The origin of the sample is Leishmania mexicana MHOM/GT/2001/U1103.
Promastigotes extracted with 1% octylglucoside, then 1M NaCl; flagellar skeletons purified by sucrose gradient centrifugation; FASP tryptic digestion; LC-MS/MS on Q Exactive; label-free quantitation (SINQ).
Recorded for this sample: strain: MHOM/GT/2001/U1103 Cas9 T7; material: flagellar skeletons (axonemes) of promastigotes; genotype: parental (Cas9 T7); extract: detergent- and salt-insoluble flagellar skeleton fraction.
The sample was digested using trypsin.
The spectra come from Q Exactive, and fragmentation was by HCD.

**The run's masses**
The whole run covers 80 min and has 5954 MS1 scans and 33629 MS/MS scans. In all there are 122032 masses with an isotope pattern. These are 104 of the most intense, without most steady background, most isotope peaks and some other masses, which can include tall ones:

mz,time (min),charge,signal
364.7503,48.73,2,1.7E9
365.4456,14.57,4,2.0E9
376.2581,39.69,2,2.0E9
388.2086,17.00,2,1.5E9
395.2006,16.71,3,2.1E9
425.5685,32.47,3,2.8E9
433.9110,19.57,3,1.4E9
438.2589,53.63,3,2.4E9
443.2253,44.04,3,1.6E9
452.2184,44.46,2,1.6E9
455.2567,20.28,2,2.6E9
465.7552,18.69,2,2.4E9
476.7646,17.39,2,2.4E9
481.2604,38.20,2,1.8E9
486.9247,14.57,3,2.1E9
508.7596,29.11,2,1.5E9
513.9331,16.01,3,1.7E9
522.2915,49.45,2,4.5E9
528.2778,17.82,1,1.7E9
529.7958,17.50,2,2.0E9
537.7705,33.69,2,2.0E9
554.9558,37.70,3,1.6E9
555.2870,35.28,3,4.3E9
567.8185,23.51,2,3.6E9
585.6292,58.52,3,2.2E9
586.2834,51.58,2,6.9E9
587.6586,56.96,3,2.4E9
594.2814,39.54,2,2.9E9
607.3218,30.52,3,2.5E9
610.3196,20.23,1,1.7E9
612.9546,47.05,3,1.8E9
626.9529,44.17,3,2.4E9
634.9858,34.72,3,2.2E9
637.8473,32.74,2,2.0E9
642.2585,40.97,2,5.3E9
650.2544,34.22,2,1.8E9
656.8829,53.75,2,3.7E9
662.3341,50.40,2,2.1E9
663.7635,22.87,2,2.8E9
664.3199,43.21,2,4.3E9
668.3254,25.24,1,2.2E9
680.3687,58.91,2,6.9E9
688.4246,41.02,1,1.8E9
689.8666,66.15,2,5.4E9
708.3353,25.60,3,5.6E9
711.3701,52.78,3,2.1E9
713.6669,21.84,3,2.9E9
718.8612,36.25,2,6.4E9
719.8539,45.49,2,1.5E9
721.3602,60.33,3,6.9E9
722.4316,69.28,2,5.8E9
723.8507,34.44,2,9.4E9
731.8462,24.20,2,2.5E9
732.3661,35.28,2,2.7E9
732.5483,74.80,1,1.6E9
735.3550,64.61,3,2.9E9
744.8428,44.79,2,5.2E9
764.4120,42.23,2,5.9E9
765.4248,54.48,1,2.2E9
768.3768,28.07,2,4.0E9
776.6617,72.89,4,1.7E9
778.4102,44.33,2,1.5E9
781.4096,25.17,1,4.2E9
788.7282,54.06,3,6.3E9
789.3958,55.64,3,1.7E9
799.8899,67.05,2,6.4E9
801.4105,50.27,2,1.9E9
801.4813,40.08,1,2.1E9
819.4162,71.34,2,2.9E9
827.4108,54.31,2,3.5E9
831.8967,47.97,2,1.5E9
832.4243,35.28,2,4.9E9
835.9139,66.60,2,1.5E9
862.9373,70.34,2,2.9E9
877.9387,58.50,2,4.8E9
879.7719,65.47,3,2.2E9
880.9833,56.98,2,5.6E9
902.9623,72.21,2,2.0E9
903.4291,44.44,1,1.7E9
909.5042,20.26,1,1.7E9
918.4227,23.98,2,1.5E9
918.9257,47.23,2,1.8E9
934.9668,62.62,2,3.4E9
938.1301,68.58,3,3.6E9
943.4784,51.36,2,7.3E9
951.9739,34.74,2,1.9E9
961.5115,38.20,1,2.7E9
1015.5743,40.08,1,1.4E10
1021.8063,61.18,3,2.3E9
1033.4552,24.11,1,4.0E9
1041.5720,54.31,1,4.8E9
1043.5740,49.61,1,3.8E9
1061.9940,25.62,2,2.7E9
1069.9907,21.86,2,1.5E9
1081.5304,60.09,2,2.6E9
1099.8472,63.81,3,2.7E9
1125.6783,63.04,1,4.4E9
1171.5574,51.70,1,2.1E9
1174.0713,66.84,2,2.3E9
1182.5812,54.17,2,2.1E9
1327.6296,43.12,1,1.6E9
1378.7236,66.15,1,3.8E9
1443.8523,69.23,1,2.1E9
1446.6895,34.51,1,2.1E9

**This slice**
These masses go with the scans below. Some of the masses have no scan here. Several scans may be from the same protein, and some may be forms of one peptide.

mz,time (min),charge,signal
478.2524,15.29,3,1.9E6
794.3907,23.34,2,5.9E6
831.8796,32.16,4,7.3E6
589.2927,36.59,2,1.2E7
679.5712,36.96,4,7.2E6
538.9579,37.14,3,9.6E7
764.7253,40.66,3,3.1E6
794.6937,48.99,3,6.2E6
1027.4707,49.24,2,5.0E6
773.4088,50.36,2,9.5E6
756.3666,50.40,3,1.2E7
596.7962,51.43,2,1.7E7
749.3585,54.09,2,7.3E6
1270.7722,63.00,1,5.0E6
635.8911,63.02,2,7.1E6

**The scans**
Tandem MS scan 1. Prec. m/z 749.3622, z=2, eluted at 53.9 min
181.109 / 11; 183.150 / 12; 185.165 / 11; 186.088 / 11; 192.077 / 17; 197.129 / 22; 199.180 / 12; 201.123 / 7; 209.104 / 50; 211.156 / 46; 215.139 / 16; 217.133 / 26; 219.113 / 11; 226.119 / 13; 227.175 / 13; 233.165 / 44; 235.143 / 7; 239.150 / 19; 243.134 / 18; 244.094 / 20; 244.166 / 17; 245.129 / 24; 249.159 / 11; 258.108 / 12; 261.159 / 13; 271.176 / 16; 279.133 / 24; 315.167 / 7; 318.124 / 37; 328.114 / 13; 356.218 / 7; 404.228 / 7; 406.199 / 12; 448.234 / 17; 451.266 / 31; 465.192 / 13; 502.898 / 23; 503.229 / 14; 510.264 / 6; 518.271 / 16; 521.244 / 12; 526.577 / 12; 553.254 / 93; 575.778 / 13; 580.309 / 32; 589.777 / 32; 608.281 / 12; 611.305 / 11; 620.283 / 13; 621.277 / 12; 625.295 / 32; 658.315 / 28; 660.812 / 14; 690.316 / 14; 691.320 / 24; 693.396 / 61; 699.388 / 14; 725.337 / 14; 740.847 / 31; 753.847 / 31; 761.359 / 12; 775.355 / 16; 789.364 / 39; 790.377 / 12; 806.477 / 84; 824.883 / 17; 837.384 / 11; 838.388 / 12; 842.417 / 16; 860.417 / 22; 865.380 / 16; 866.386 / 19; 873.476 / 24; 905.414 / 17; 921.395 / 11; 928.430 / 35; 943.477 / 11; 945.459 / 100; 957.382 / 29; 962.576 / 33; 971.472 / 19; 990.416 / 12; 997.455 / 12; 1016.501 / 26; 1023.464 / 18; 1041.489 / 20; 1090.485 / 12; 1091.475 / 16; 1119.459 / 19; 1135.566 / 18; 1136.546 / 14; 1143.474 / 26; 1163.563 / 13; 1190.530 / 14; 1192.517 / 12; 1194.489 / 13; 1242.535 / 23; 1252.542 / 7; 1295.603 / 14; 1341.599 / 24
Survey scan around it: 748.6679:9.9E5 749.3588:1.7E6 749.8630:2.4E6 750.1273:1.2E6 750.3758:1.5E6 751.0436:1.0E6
Labelled peaks: 239.150 b2-NH3; 318.124 y2-NH3; 465.192 y3-NH3; 553.254 y4; 699.388 b6; 740.847 p-NH3(2+); 928.430 b8-NH3; 945.459 b8; 957.382 y8; 1016.501 b9; 1135.566 a10; 1143.474 y9; 1163.563 b10; 1242.535 y10; 1341.599 y11
Peptide: RVVWSAMDAFC[+57.0215]R [99%]
Source protein: Kinetoplast polyadenylation/uridylation factor 1 (LMXM_18_0010, E9ARD8)

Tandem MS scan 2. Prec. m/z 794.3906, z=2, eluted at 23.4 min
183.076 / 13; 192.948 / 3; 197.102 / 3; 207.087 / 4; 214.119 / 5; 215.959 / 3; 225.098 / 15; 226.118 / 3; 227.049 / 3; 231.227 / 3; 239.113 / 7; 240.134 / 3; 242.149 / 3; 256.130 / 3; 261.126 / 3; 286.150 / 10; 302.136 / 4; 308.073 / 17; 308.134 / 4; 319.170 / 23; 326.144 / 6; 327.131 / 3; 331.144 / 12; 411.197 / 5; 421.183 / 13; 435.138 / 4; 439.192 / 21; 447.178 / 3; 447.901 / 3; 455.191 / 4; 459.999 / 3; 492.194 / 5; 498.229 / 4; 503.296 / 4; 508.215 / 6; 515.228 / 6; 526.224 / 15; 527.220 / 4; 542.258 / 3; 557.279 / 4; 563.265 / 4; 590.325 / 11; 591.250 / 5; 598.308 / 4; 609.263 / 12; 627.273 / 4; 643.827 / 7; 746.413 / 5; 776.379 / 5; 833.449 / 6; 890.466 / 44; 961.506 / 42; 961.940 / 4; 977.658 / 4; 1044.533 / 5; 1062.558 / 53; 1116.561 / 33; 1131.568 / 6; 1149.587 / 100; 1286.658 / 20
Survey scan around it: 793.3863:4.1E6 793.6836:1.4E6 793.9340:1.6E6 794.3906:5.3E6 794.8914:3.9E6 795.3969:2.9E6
Labelled peaks: 183.076 b2-H2O; 197.102 int. HS-CO; 207.087 int. HS-H2O; 225.098 int. HS; 239.113 int. TH; 242.149 int. LQ; 286.150 y2-NH3; 302.136 b3; 308.134 int. THS-H2O; 326.144 int. THS; 411.197 a4; 421.183 b4-H2O; 439.192 b4; 498.229 a5; 503.296 y4; 508.215 b5-H2O; 526.224 b5; 590.325 y5; 609.263 b6-H2O; 627.273 b6; 643.827 y13(2+); 746.413 y7; 833.449 y8; 890.466 y9; 961.506 y10; 1044.533 y11-H2O; 1062.558 y11; 1131.568 y12-H2O; 1149.587 y12; 1286.658 y13
Peptide: [+42.0106]-SATHSTAGSGVSSLQR [99%]
Source protein: Uncharacterized protein (LMXM_36_1570, E9ASS7)

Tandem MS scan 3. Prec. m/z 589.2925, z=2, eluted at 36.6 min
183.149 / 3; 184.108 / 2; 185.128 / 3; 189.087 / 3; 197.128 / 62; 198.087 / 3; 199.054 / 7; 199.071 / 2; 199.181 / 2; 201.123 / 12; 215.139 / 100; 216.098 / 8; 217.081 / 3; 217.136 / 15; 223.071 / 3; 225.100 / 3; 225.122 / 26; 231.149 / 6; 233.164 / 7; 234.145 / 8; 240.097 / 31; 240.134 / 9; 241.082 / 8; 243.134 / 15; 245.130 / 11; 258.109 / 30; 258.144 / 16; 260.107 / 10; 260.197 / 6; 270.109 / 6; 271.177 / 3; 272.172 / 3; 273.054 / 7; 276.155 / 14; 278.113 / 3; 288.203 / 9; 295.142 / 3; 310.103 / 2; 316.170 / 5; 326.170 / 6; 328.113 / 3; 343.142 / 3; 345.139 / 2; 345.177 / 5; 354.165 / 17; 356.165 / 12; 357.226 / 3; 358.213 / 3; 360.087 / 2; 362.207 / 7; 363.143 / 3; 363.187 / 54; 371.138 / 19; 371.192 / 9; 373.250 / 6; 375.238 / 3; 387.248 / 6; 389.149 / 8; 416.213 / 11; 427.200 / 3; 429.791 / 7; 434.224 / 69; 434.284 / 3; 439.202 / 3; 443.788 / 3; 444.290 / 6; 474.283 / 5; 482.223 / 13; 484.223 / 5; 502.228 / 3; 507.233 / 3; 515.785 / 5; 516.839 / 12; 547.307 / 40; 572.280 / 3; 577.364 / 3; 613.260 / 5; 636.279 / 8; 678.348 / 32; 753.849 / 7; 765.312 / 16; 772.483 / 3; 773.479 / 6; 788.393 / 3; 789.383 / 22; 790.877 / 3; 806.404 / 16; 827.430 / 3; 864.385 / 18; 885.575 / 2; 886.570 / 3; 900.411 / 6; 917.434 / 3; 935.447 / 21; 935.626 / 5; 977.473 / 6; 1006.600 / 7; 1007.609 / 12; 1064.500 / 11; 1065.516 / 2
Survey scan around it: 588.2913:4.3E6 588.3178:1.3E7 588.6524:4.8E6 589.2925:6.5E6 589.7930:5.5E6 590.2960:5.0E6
Labelled peaks: 185.128 int. IA; 189.087 int. SE-CO; 199.071 int. SE-H2O; 215.139 a2; 217.081 int. SE; 217.136 int. MI-CO; 225.122 b2-H2O; 240.097 int. EQ-H2O; 243.134 b2; 245.130 int. MI; 258.109 int. EQ; 258.144 y2-H2O; 260.107 int. QM; 276.155 y2; 316.170 int. MIA; 345.177 y3-H2O; 354.165 b3-H2O; 363.187 y3; 371.138 int. EQM-H2O; 371.192 int. LEQ; 389.149 int. EQM; 416.213 y4-H2O; 434.224 y4; 482.223 b4-H2O; 547.307 y5; 613.260 b5-H2O; 678.348 y6; 788.393 y7-H2O; 789.383 y7-NH3; 806.404 y7; 917.434 y8-H2O; 935.447 y8
Peptide: ELEQMIASEK [99%]
Source protein: Uncharacterized protein (LMXM_36_1570, E9ASS7)

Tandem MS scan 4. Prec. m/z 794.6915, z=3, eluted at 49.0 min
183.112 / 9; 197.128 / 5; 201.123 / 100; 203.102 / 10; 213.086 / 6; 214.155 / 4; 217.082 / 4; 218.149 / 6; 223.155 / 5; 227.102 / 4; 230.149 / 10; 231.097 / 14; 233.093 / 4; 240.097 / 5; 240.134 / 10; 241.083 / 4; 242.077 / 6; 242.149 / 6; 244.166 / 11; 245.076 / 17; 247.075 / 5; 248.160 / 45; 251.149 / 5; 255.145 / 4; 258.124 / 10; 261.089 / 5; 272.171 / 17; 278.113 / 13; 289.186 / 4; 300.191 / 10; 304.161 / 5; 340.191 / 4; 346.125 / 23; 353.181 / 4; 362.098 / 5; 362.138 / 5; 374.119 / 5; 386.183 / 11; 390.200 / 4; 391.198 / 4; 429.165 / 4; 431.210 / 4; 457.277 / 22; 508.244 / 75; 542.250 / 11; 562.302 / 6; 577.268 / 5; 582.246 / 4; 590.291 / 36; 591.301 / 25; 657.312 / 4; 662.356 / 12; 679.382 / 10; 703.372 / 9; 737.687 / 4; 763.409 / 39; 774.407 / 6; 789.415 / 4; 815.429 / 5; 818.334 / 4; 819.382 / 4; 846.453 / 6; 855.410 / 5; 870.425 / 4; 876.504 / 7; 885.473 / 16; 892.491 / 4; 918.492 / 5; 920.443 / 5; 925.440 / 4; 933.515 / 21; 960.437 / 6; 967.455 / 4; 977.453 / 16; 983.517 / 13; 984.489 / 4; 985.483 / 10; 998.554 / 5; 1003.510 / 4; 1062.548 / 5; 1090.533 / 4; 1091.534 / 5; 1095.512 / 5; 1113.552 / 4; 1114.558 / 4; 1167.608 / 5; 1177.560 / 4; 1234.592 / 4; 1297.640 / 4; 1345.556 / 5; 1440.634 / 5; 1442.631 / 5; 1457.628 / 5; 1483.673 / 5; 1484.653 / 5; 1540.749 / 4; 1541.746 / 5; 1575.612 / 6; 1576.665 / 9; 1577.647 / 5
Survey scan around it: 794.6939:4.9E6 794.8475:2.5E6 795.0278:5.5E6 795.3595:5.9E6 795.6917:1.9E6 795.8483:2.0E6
Labelled peaks: no assignments
Peptide: none found

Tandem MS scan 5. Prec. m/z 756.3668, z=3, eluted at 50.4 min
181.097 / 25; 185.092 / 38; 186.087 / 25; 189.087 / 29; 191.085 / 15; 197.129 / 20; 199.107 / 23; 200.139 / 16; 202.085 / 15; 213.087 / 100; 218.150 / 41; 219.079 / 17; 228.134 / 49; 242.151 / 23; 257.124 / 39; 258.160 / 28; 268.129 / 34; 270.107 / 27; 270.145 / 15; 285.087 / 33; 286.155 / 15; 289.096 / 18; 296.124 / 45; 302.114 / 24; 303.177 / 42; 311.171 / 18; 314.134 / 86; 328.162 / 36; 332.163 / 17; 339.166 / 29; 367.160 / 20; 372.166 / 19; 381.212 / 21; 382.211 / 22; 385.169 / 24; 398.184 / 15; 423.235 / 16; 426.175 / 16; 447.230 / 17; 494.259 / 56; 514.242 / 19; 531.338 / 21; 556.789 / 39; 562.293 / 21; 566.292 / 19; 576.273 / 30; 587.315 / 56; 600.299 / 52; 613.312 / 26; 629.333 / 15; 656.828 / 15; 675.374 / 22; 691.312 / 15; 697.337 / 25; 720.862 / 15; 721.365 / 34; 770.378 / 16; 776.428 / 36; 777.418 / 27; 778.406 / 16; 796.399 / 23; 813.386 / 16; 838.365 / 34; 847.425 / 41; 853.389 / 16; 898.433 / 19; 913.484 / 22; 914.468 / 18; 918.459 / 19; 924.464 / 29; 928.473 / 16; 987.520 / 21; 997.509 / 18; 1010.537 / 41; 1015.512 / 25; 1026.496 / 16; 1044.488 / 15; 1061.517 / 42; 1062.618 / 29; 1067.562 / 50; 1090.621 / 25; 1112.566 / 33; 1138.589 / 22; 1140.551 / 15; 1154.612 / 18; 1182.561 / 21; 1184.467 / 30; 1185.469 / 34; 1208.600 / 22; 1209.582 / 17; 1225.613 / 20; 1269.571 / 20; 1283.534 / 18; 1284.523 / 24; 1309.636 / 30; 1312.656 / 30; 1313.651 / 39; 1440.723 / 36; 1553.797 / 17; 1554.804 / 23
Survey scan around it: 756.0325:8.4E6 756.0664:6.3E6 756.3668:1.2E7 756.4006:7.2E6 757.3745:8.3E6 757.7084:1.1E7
Labelled peaks: 189.087 b2; 200.139 y2-H2O; 218.150 y2; 268.129 b3-H2O; 381.212 y3; 566.292 y5; 697.337 y6; 796.399 y7; 847.425 y15(2+); 924.464 y8; 1044.488 y9-NH3; 1061.517 y9; 1208.600 y10; 1309.636 y11
Peptide: STPDTAPTSVTFHQVMNAYAK with an M+1 precursor [90%]
Source protein: Kinetoplast polyadenylation/uridylation factor 1 (LMXM_18_0010, E9ARD8)

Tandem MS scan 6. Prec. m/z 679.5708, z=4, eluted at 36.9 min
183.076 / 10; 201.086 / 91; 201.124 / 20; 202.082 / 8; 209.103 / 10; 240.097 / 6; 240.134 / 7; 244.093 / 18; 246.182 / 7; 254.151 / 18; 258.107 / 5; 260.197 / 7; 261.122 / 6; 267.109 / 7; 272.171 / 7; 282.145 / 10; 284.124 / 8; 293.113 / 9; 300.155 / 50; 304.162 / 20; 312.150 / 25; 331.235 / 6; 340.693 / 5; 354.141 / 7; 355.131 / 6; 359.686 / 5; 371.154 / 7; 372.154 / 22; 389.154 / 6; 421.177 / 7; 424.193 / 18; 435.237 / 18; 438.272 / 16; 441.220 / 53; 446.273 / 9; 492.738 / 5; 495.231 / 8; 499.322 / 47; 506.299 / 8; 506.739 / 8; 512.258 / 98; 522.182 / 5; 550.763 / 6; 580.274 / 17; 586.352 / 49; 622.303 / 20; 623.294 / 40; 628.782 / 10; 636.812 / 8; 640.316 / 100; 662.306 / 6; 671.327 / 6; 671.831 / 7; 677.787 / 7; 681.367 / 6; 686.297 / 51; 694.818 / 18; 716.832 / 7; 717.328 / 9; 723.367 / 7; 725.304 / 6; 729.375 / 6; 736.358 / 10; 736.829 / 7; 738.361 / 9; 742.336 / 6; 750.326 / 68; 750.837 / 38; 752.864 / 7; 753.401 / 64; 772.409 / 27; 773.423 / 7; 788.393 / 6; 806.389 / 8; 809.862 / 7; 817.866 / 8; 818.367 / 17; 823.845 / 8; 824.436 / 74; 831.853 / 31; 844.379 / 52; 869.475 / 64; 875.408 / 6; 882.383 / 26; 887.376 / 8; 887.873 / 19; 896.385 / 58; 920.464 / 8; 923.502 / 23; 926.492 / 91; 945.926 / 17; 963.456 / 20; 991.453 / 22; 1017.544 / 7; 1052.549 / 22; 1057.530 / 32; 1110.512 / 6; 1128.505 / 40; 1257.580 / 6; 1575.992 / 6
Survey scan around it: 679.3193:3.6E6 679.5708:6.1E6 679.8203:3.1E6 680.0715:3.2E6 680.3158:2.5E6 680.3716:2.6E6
Labelled peaks: 201.124 b2; 209.103 int. AH; 240.097 int. EQ-H2O; 244.093 int. QD; 258.107 int. EQ; 267.109 int. HE; 282.145 int. EVA-H2O; 293.113 int. YE; 300.155 int. EVA; 304.162 y2; 372.154 int. QDQ; 424.193 y3-NH3; 441.220 y3; 495.231 y4-NH3; 512.258 y4; 622.303 y5-H2O; 623.294 y5-NH3; 628.782 b10(2+); 640.316 y5; 677.787 b11-NH3(2+); 686.297 b11(2+); 750.326 b12(2+); 753.401 y6; 824.436 y7; 831.853 b13(2+); 844.379 b7; 887.376 b14-H2O(2+); 887.873 b14-NH3(2+); 896.385 b14(2+); 923.502 y8; 945.926 b15(2+); 963.456 a8; 991.453 b8; 1052.549 y9; 1128.505 b9; 1257.580 y20(2+)
Peptide: SLEQDRDFHQDQYEVALQAHER with an M+1 precursor [99%]
Source protein: Uncharacterized protein (LMXM_36_1570, E9ASS7)

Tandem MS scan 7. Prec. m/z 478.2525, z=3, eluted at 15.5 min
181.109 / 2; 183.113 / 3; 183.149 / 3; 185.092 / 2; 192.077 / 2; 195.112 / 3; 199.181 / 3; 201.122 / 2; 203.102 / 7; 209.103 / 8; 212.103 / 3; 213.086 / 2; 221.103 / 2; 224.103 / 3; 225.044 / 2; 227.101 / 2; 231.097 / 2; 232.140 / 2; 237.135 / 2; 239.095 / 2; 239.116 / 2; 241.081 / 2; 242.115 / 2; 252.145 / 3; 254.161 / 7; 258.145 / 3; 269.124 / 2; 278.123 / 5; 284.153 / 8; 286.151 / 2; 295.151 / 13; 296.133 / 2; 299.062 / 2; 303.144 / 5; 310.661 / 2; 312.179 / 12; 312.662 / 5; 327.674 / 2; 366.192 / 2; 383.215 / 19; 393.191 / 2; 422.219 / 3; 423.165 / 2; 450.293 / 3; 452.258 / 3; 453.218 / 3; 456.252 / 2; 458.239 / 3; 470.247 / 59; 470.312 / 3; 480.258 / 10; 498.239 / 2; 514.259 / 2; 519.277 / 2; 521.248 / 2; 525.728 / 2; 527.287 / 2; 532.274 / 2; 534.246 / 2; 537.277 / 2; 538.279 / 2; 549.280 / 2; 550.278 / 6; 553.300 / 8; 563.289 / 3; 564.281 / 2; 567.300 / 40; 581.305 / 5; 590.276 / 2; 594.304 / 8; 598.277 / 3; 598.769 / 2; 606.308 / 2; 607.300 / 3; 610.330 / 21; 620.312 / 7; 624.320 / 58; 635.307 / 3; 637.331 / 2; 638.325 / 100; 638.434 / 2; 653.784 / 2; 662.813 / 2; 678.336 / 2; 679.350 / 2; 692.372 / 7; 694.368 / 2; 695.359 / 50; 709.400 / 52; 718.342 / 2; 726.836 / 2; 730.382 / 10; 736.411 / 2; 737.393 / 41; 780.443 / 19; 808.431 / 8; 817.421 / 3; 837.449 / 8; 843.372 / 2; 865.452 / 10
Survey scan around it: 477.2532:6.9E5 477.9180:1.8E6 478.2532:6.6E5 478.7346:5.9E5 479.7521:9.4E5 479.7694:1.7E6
Labelled peaks: 181.109 int. AH-CO; 185.092 int. PS; 195.112 int. PP; 203.102 int. ET-CO; 209.103 int. AH; 213.086 int. ET-H2O; 224.103 int. GPS-H2O; 227.101 int. PE; 231.097 int. ET; 237.135 b2-NH3; 242.115 int. GPS; 254.161 b2; 258.145 int. TGV; 278.123 int. SAH-H2O; 284.153 y5(2+); 295.151 y2-NH3; 296.133 int. SAH; 310.661 b6-H2O(2+); 312.179 y2; 312.662 y6(2+); 366.192 y3-NH3; 383.215 y3; 393.191 int. PSAH; 452.258 a4; 453.218 y4-NH3; 470.247 y4; 480.258 b4; 550.278 y5-NH3; 563.289 b5-H2O; 564.281 b5-NH3; 567.300 y5; 581.305 b5; 606.308 y6-H2O; 607.300 y6-NH3; 610.330 a6; 620.312 b6-H2O; 624.320 y6; 638.325 b6; 678.336 y7-NH3; 695.359 y7; 709.400 a7; 737.393 b7; 808.431 b8; 865.452 b9
Peptide: RPPETGVAGPSAHR with an M+1 precursor [99%]
Source protein: Uncharacterized protein (LMXM_36_1570, E9ASS7)

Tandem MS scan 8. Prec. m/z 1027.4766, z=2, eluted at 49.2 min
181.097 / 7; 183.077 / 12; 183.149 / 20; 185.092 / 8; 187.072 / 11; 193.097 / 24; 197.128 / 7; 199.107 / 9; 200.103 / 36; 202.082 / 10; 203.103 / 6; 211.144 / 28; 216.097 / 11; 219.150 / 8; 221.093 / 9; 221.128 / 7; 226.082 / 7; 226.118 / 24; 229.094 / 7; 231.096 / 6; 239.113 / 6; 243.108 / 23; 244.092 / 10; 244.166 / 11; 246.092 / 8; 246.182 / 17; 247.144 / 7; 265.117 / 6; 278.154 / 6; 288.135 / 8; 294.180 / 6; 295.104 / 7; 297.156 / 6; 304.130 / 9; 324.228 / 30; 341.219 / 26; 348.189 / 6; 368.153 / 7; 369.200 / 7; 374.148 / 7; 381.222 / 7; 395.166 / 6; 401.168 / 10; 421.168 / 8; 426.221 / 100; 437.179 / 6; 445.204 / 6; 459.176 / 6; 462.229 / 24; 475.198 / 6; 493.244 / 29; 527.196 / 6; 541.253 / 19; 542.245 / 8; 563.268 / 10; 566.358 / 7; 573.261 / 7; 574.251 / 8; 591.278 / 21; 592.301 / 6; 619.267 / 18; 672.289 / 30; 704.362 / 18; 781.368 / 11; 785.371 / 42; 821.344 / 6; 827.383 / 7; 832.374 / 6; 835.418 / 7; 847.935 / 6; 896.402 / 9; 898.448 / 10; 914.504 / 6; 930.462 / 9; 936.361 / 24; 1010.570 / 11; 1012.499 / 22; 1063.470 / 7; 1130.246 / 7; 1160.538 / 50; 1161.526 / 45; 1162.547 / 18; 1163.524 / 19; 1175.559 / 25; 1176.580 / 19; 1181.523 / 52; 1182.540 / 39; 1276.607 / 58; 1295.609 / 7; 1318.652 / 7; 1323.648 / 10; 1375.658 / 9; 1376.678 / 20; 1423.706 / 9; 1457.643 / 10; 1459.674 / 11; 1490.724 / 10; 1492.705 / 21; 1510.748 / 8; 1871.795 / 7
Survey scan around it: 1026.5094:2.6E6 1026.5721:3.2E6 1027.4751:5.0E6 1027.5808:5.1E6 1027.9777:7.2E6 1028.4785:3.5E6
Labelled peaks: 193.097 a2; 221.093 b2; 304.130 b3-H2O; 341.219 int. NIL; 369.200 y3; 426.221 y4; 541.253 y5; 672.289 y6; 785.371 y7; 898.448 y8; 1012.499 y9; 1175.559 y10; 1276.607 y11; 1375.658 y12
Peptide: GYTENNVTYNILMDGHGR [99%]
Source protein: Kinetoplast polyadenylation/uridylation factor 1 (LMXM_18_0010, E9ARD8)

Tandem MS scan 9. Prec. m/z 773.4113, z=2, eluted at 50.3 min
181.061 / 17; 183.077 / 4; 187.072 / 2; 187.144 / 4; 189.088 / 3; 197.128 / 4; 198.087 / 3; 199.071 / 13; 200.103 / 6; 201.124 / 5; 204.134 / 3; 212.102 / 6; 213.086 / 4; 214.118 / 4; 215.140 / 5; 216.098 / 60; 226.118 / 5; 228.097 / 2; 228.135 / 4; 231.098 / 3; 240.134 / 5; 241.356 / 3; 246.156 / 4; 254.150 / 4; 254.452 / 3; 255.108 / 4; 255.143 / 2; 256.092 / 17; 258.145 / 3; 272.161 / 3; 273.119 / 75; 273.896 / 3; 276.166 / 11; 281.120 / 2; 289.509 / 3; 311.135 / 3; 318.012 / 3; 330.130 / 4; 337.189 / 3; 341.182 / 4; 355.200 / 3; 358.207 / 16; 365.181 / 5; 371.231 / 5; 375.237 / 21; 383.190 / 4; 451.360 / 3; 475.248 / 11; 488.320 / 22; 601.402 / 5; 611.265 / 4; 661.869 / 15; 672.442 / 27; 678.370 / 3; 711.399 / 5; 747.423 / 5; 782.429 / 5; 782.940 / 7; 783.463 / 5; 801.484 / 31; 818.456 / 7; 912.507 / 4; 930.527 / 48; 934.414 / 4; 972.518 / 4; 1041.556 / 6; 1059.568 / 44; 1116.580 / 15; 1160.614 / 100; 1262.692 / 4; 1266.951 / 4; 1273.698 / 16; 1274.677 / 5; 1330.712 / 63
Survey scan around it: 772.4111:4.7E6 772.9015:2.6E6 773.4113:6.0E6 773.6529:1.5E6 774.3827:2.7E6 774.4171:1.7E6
Labelled peaks: 187.144 int. LT-CO; 197.128 int. LT-H2O; 198.087 b2-H2O; 199.071 b2-NH3; 201.124 int. VT; 213.086 int. TE-H2O; 215.140 int. LT; 216.098 b2; 231.098 int. TE; 254.150 int. GLT-H2O; 255.108 b3-H2O; 256.092 b3-NH3; 272.161 int. GLT; 273.119 b3; 276.166 y2; 330.130 int. EEA; 358.207 y3-NH3; 375.237 y3; 488.320 y4; 601.402 y5; 672.442 y6; 801.484 y7; 912.507 y8-H2O; 930.527 y8; 1041.556 y9-H2O; 1059.568 y9; 1160.614 y10; 1273.698 y11; 1330.712 y12
Peptide: SQGLTEEEALIVTR [99%]
Source protein: VIT family (LMXM_08_29_2120, E9ALL1)

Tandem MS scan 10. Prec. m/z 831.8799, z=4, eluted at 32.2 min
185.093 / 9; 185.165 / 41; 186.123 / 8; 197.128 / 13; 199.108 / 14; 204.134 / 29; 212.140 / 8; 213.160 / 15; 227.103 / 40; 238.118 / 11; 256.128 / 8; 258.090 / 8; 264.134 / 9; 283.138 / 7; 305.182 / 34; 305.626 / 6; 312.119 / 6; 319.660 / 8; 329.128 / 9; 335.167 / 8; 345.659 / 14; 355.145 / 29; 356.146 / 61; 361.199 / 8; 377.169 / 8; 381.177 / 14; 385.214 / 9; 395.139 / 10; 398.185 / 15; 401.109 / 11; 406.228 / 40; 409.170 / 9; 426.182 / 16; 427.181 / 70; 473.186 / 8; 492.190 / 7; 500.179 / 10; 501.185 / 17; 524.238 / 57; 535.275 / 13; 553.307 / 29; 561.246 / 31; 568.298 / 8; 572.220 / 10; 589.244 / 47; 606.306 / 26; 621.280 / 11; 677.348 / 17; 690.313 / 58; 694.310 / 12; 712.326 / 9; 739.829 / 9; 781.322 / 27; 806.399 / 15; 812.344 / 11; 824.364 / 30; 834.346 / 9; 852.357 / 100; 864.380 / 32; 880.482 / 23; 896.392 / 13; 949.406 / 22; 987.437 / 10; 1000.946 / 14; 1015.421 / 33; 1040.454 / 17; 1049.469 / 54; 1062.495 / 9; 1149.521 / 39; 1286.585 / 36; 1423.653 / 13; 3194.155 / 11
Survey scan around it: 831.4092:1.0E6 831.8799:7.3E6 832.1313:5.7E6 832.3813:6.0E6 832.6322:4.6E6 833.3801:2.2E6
Labelled peaks: 185.165 a2; 186.123 y2-H2O; 204.134 y2; 213.160 b2; 238.118 int. PSA-H2O; 256.128 int. PSA; 305.182 y3; 329.128 int. PC[+57.0215]A; 355.145 int. PPC[+57.0215]; 356.146 int. PEE; 395.139 int. C[+57.0215]AY; 406.228 y4; 426.182 int. APPC[+57.0215]; 427.181 int. PEEA; 492.190 int. PC[+57.0215]AY; 524.238 int. PEEAP; 535.275 y5; 568.298 b5; 589.244 int. PPC[+57.0215]AY; 606.306 y6; 677.348 y7; 712.326 y13(2+); 806.399 y8; 1000.946 y19(2+); 1040.454 y20-H2O(2+); 1049.469 y20(2+); 1062.495 y10; 1149.521 y11; 1286.585 y12; 1423.653 y13
Peptide: IVPEEAPPC[+57.0215]AYPSANSSMHHSQQEAAETTGK [99%]
Source protein: Uncharacterized protein (LMXM_36_1570, E9ASS7)

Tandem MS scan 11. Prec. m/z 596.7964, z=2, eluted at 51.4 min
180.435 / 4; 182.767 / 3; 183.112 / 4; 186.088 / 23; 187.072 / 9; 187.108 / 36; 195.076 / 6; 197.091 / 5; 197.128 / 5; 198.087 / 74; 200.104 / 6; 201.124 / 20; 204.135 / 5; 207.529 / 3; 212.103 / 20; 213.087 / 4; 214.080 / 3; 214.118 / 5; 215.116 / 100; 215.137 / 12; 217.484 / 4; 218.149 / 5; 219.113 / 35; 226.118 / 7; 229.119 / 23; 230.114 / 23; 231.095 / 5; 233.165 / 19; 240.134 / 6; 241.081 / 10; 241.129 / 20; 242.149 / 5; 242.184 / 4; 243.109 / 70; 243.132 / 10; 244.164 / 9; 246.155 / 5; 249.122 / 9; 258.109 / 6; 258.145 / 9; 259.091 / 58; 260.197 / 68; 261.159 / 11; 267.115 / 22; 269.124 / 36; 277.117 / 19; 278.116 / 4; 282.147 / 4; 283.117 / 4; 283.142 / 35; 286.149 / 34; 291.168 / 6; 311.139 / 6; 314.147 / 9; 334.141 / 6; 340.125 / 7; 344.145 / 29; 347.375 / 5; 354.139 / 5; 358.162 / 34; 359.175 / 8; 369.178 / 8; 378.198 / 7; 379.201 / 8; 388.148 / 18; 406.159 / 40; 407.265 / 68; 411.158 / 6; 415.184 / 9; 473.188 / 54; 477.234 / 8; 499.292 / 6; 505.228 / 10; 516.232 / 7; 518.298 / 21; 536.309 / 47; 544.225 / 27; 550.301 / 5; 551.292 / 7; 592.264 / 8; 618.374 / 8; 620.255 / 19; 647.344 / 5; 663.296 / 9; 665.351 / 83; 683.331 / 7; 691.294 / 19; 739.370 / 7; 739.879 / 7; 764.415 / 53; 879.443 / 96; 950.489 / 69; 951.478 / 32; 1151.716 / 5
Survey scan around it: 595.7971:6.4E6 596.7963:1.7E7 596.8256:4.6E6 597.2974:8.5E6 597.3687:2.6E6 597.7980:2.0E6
Labelled peaks: 186.088 int. GGA; 200.104 int. GAA; 215.116 a4; 242.184 y2-H2O; 243.109 b4; 258.109 int. AAD; 260.197 y2; 286.149 a5; 314.147 b5; 344.145 int. DVE; 358.162 int. VEE; 388.148 int. EEF-H2O; 406.159 int. EEF; 407.265 y3; 411.158 b6-H2O; 415.184 int. ADVE; 473.188 int. DVEE; 505.228 int. VEEF; 518.298 y4-H2O; 536.309 y4; 647.344 y5-H2O; 665.351 y5; 764.415 y6; 879.443 y7; 950.489 y8
Peptide: GGGAADVEEFLK [99%]
Source protein: Kinetoplast polyadenylation/uridylation factor 1 (LMXM_18_0010, E9ARD8)

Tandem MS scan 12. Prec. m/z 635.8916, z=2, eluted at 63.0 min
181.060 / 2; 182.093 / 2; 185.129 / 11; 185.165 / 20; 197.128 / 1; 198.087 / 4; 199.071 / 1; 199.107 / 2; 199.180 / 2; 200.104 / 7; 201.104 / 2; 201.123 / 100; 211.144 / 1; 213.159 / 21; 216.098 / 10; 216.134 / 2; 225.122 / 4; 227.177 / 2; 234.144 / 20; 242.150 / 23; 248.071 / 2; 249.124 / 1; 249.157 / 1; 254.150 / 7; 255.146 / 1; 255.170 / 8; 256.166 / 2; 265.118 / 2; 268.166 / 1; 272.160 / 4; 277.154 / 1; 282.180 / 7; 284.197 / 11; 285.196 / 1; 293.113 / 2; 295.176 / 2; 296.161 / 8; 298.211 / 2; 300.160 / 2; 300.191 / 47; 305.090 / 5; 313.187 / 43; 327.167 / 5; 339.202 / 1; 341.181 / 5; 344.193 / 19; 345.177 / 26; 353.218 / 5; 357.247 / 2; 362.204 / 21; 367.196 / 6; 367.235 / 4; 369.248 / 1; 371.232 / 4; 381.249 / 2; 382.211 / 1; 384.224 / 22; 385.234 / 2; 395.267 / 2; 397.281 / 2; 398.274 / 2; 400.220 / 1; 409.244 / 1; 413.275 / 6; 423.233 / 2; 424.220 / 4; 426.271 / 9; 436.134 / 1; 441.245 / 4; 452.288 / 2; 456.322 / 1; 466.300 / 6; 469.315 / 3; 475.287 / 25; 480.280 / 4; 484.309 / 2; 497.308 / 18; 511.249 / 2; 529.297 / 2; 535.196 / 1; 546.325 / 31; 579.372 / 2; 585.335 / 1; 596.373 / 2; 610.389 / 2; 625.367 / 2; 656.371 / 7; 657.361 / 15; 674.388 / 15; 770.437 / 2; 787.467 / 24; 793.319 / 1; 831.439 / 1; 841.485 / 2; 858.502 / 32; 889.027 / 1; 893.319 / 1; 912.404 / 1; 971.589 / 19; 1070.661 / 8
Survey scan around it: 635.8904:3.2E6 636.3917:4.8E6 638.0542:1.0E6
Labelled peaks: 185.129 int. LA; 185.165 int. IV-CO; 198.087 int. QS-H2O; 200.104 int. QA; 201.123 b2; 213.159 int. IV; 216.098 int. QS; 216.134 y2-H2O; 234.144 y2; 242.150 int. LQ; 282.180 b3-H2O; 284.197 int. VLA; 298.211 int. LAL; 300.191 b3; 313.187 int. ALQ; 344.193 y3-H2O; 345.177 y3-NH3; 362.204 y3; 384.224 int. ALQA; 385.234 y7-H2O(2+); 395.267 b4-H2O; 397.281 int. IVLA; 400.220 int. ALQS; 413.275 b4; 426.271 int. LALQ; 441.245 int. QALQ; 466.300 b5-H2O; 475.287 y4; 484.309 b5; 529.297 y5-NH3; 546.325 y5; 656.371 y6-H2O; 657.361 y6-NH3; 674.388 y6; 770.437 y7-NH3; 787.467 y7; 841.485 y8-NH3; 858.502 y8; 971.589 y9; 1070.661 y10
Peptide: SIVLALQALQSK [99%]
Source protein: Uncharacterized protein (LMXM_36_1570, E9ASS7)

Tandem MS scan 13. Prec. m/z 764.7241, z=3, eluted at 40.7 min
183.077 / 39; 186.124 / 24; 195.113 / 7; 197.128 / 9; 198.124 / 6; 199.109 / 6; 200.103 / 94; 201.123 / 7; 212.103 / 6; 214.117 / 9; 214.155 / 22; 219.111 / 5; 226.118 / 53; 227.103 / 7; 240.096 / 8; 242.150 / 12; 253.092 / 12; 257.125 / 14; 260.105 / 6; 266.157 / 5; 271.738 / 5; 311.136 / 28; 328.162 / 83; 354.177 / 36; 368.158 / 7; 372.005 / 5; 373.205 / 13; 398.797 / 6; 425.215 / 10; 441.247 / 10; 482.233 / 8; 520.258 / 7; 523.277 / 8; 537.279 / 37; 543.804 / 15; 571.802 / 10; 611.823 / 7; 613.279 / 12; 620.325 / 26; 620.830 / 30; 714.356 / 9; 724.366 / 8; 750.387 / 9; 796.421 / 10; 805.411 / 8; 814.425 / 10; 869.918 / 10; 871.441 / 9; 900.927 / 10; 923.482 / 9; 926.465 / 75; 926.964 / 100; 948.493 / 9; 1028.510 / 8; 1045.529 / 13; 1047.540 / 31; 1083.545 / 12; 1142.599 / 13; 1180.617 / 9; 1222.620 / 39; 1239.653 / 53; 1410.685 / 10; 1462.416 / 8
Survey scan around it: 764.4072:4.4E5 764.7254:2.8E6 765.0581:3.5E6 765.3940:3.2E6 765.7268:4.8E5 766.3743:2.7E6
Labelled peaks: 183.077 b2-NH3; 195.113 int. PP; 198.124 int. PQ-CO; 199.109 int. PE-CO; 200.103 b2; 214.155 int. QI-CO; 226.118 int. PQ; 227.103 int. PE; 242.150 int. QI; 257.125 int. QQ; 260.105 int. AGM; 311.136 b3-NH3; 328.162 b3; 354.177 int. PQQ; 425.215 int. PQQA; 441.247 b4; 523.277 y8(2+); 571.802 y9(2+); 611.823 y10-NH3(2+); 613.279 int. PQQAGM; 620.325 y10(2+); 620.830 y10(2+) isotope; 714.356 y12(2+); 926.465 y16(2+); 926.964 y16(2+) isotope; 948.493 y7; 1028.510 y8-NH3; 1142.599 y9; 1222.620 y10-NH3; 1239.653 y10; 1410.685 y12-NH3
Peptide: AQQIPQQAGMPPPPEEYVRR [90%]
Source protein: Uncharacterized protein (LMXM_36_3235, E9ATA2)

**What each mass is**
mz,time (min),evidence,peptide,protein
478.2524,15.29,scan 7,RPPETGVAGPSAHR with an M+1 precursor,Uncharacterized protein (E9ASS7)
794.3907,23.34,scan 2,[+42.0106]-SATHSTAGSGVSSLQR,Uncharacterized protein (E9ASS7)
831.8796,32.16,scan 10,IVPEEAPPC[+57.0215]AYPSANSSMHHSQQEAAETTGK,Uncharacterized protein (E9ASS7)
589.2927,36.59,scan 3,ELEQMIASEK,Uncharacterized protein (E9ASS7)
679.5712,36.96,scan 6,SLEQDRDFHQDQYEVALQAHER with an M+1 precursor,Uncharacterized protein (E9ASS7)
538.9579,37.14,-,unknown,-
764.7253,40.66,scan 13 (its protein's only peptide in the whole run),AQQIPQQAGMPPPPEEYVRR,Uncharacterized protein (E9ATA2) (rests on one peptide)
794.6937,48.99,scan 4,unknown,-
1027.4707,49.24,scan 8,GYTENNVTYNILMDGHGR,Kinetoplast polyadenylation/uridylation factor 1 (E9ARD8)
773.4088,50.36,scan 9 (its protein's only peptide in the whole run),SQGLTEEEALIVTR,VIT family (E9ALL1) (rests on one peptide)
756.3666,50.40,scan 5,STPDTAPTSVTFHQVMNAYAK with an M+1 precursor,Kinetoplast polyadenylation/uridylation factor 1 (E9ARD8)
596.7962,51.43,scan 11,GGGAADVEEFLK,Kinetoplast polyadenylation/uridylation factor 1 (E9ARD8)
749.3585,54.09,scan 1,RVVWSAMDAFC[+57.0215]R,Kinetoplast polyadenylation/uridylation factor 1 (E9ARD8)
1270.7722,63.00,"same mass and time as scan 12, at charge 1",SIVLALQALQSK,Uncharacterized protein (E9ASS7)
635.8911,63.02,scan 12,SIVLALQALQSK,Uncharacterized protein (E9ASS7)

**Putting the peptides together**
- Scans 1, 5, 8 and 11: 4 peptides of Kinetoplast polyadenylation/uridylation factor 1 (LMXM_18_0010, E9ARD8). These scans cover residues 546-557, 731-751, 769-786 and 847-858 of its 1002 residues.
- Scans 2, 3, 6, 7, 10 and 12: 6 peptides of Uncharacterized protein (LMXM_36_1570, E9ASS7). These scans cover residues 2-17, 29-40, 43-64, 118-127, 281-311 and 340-353 of its 476 residues.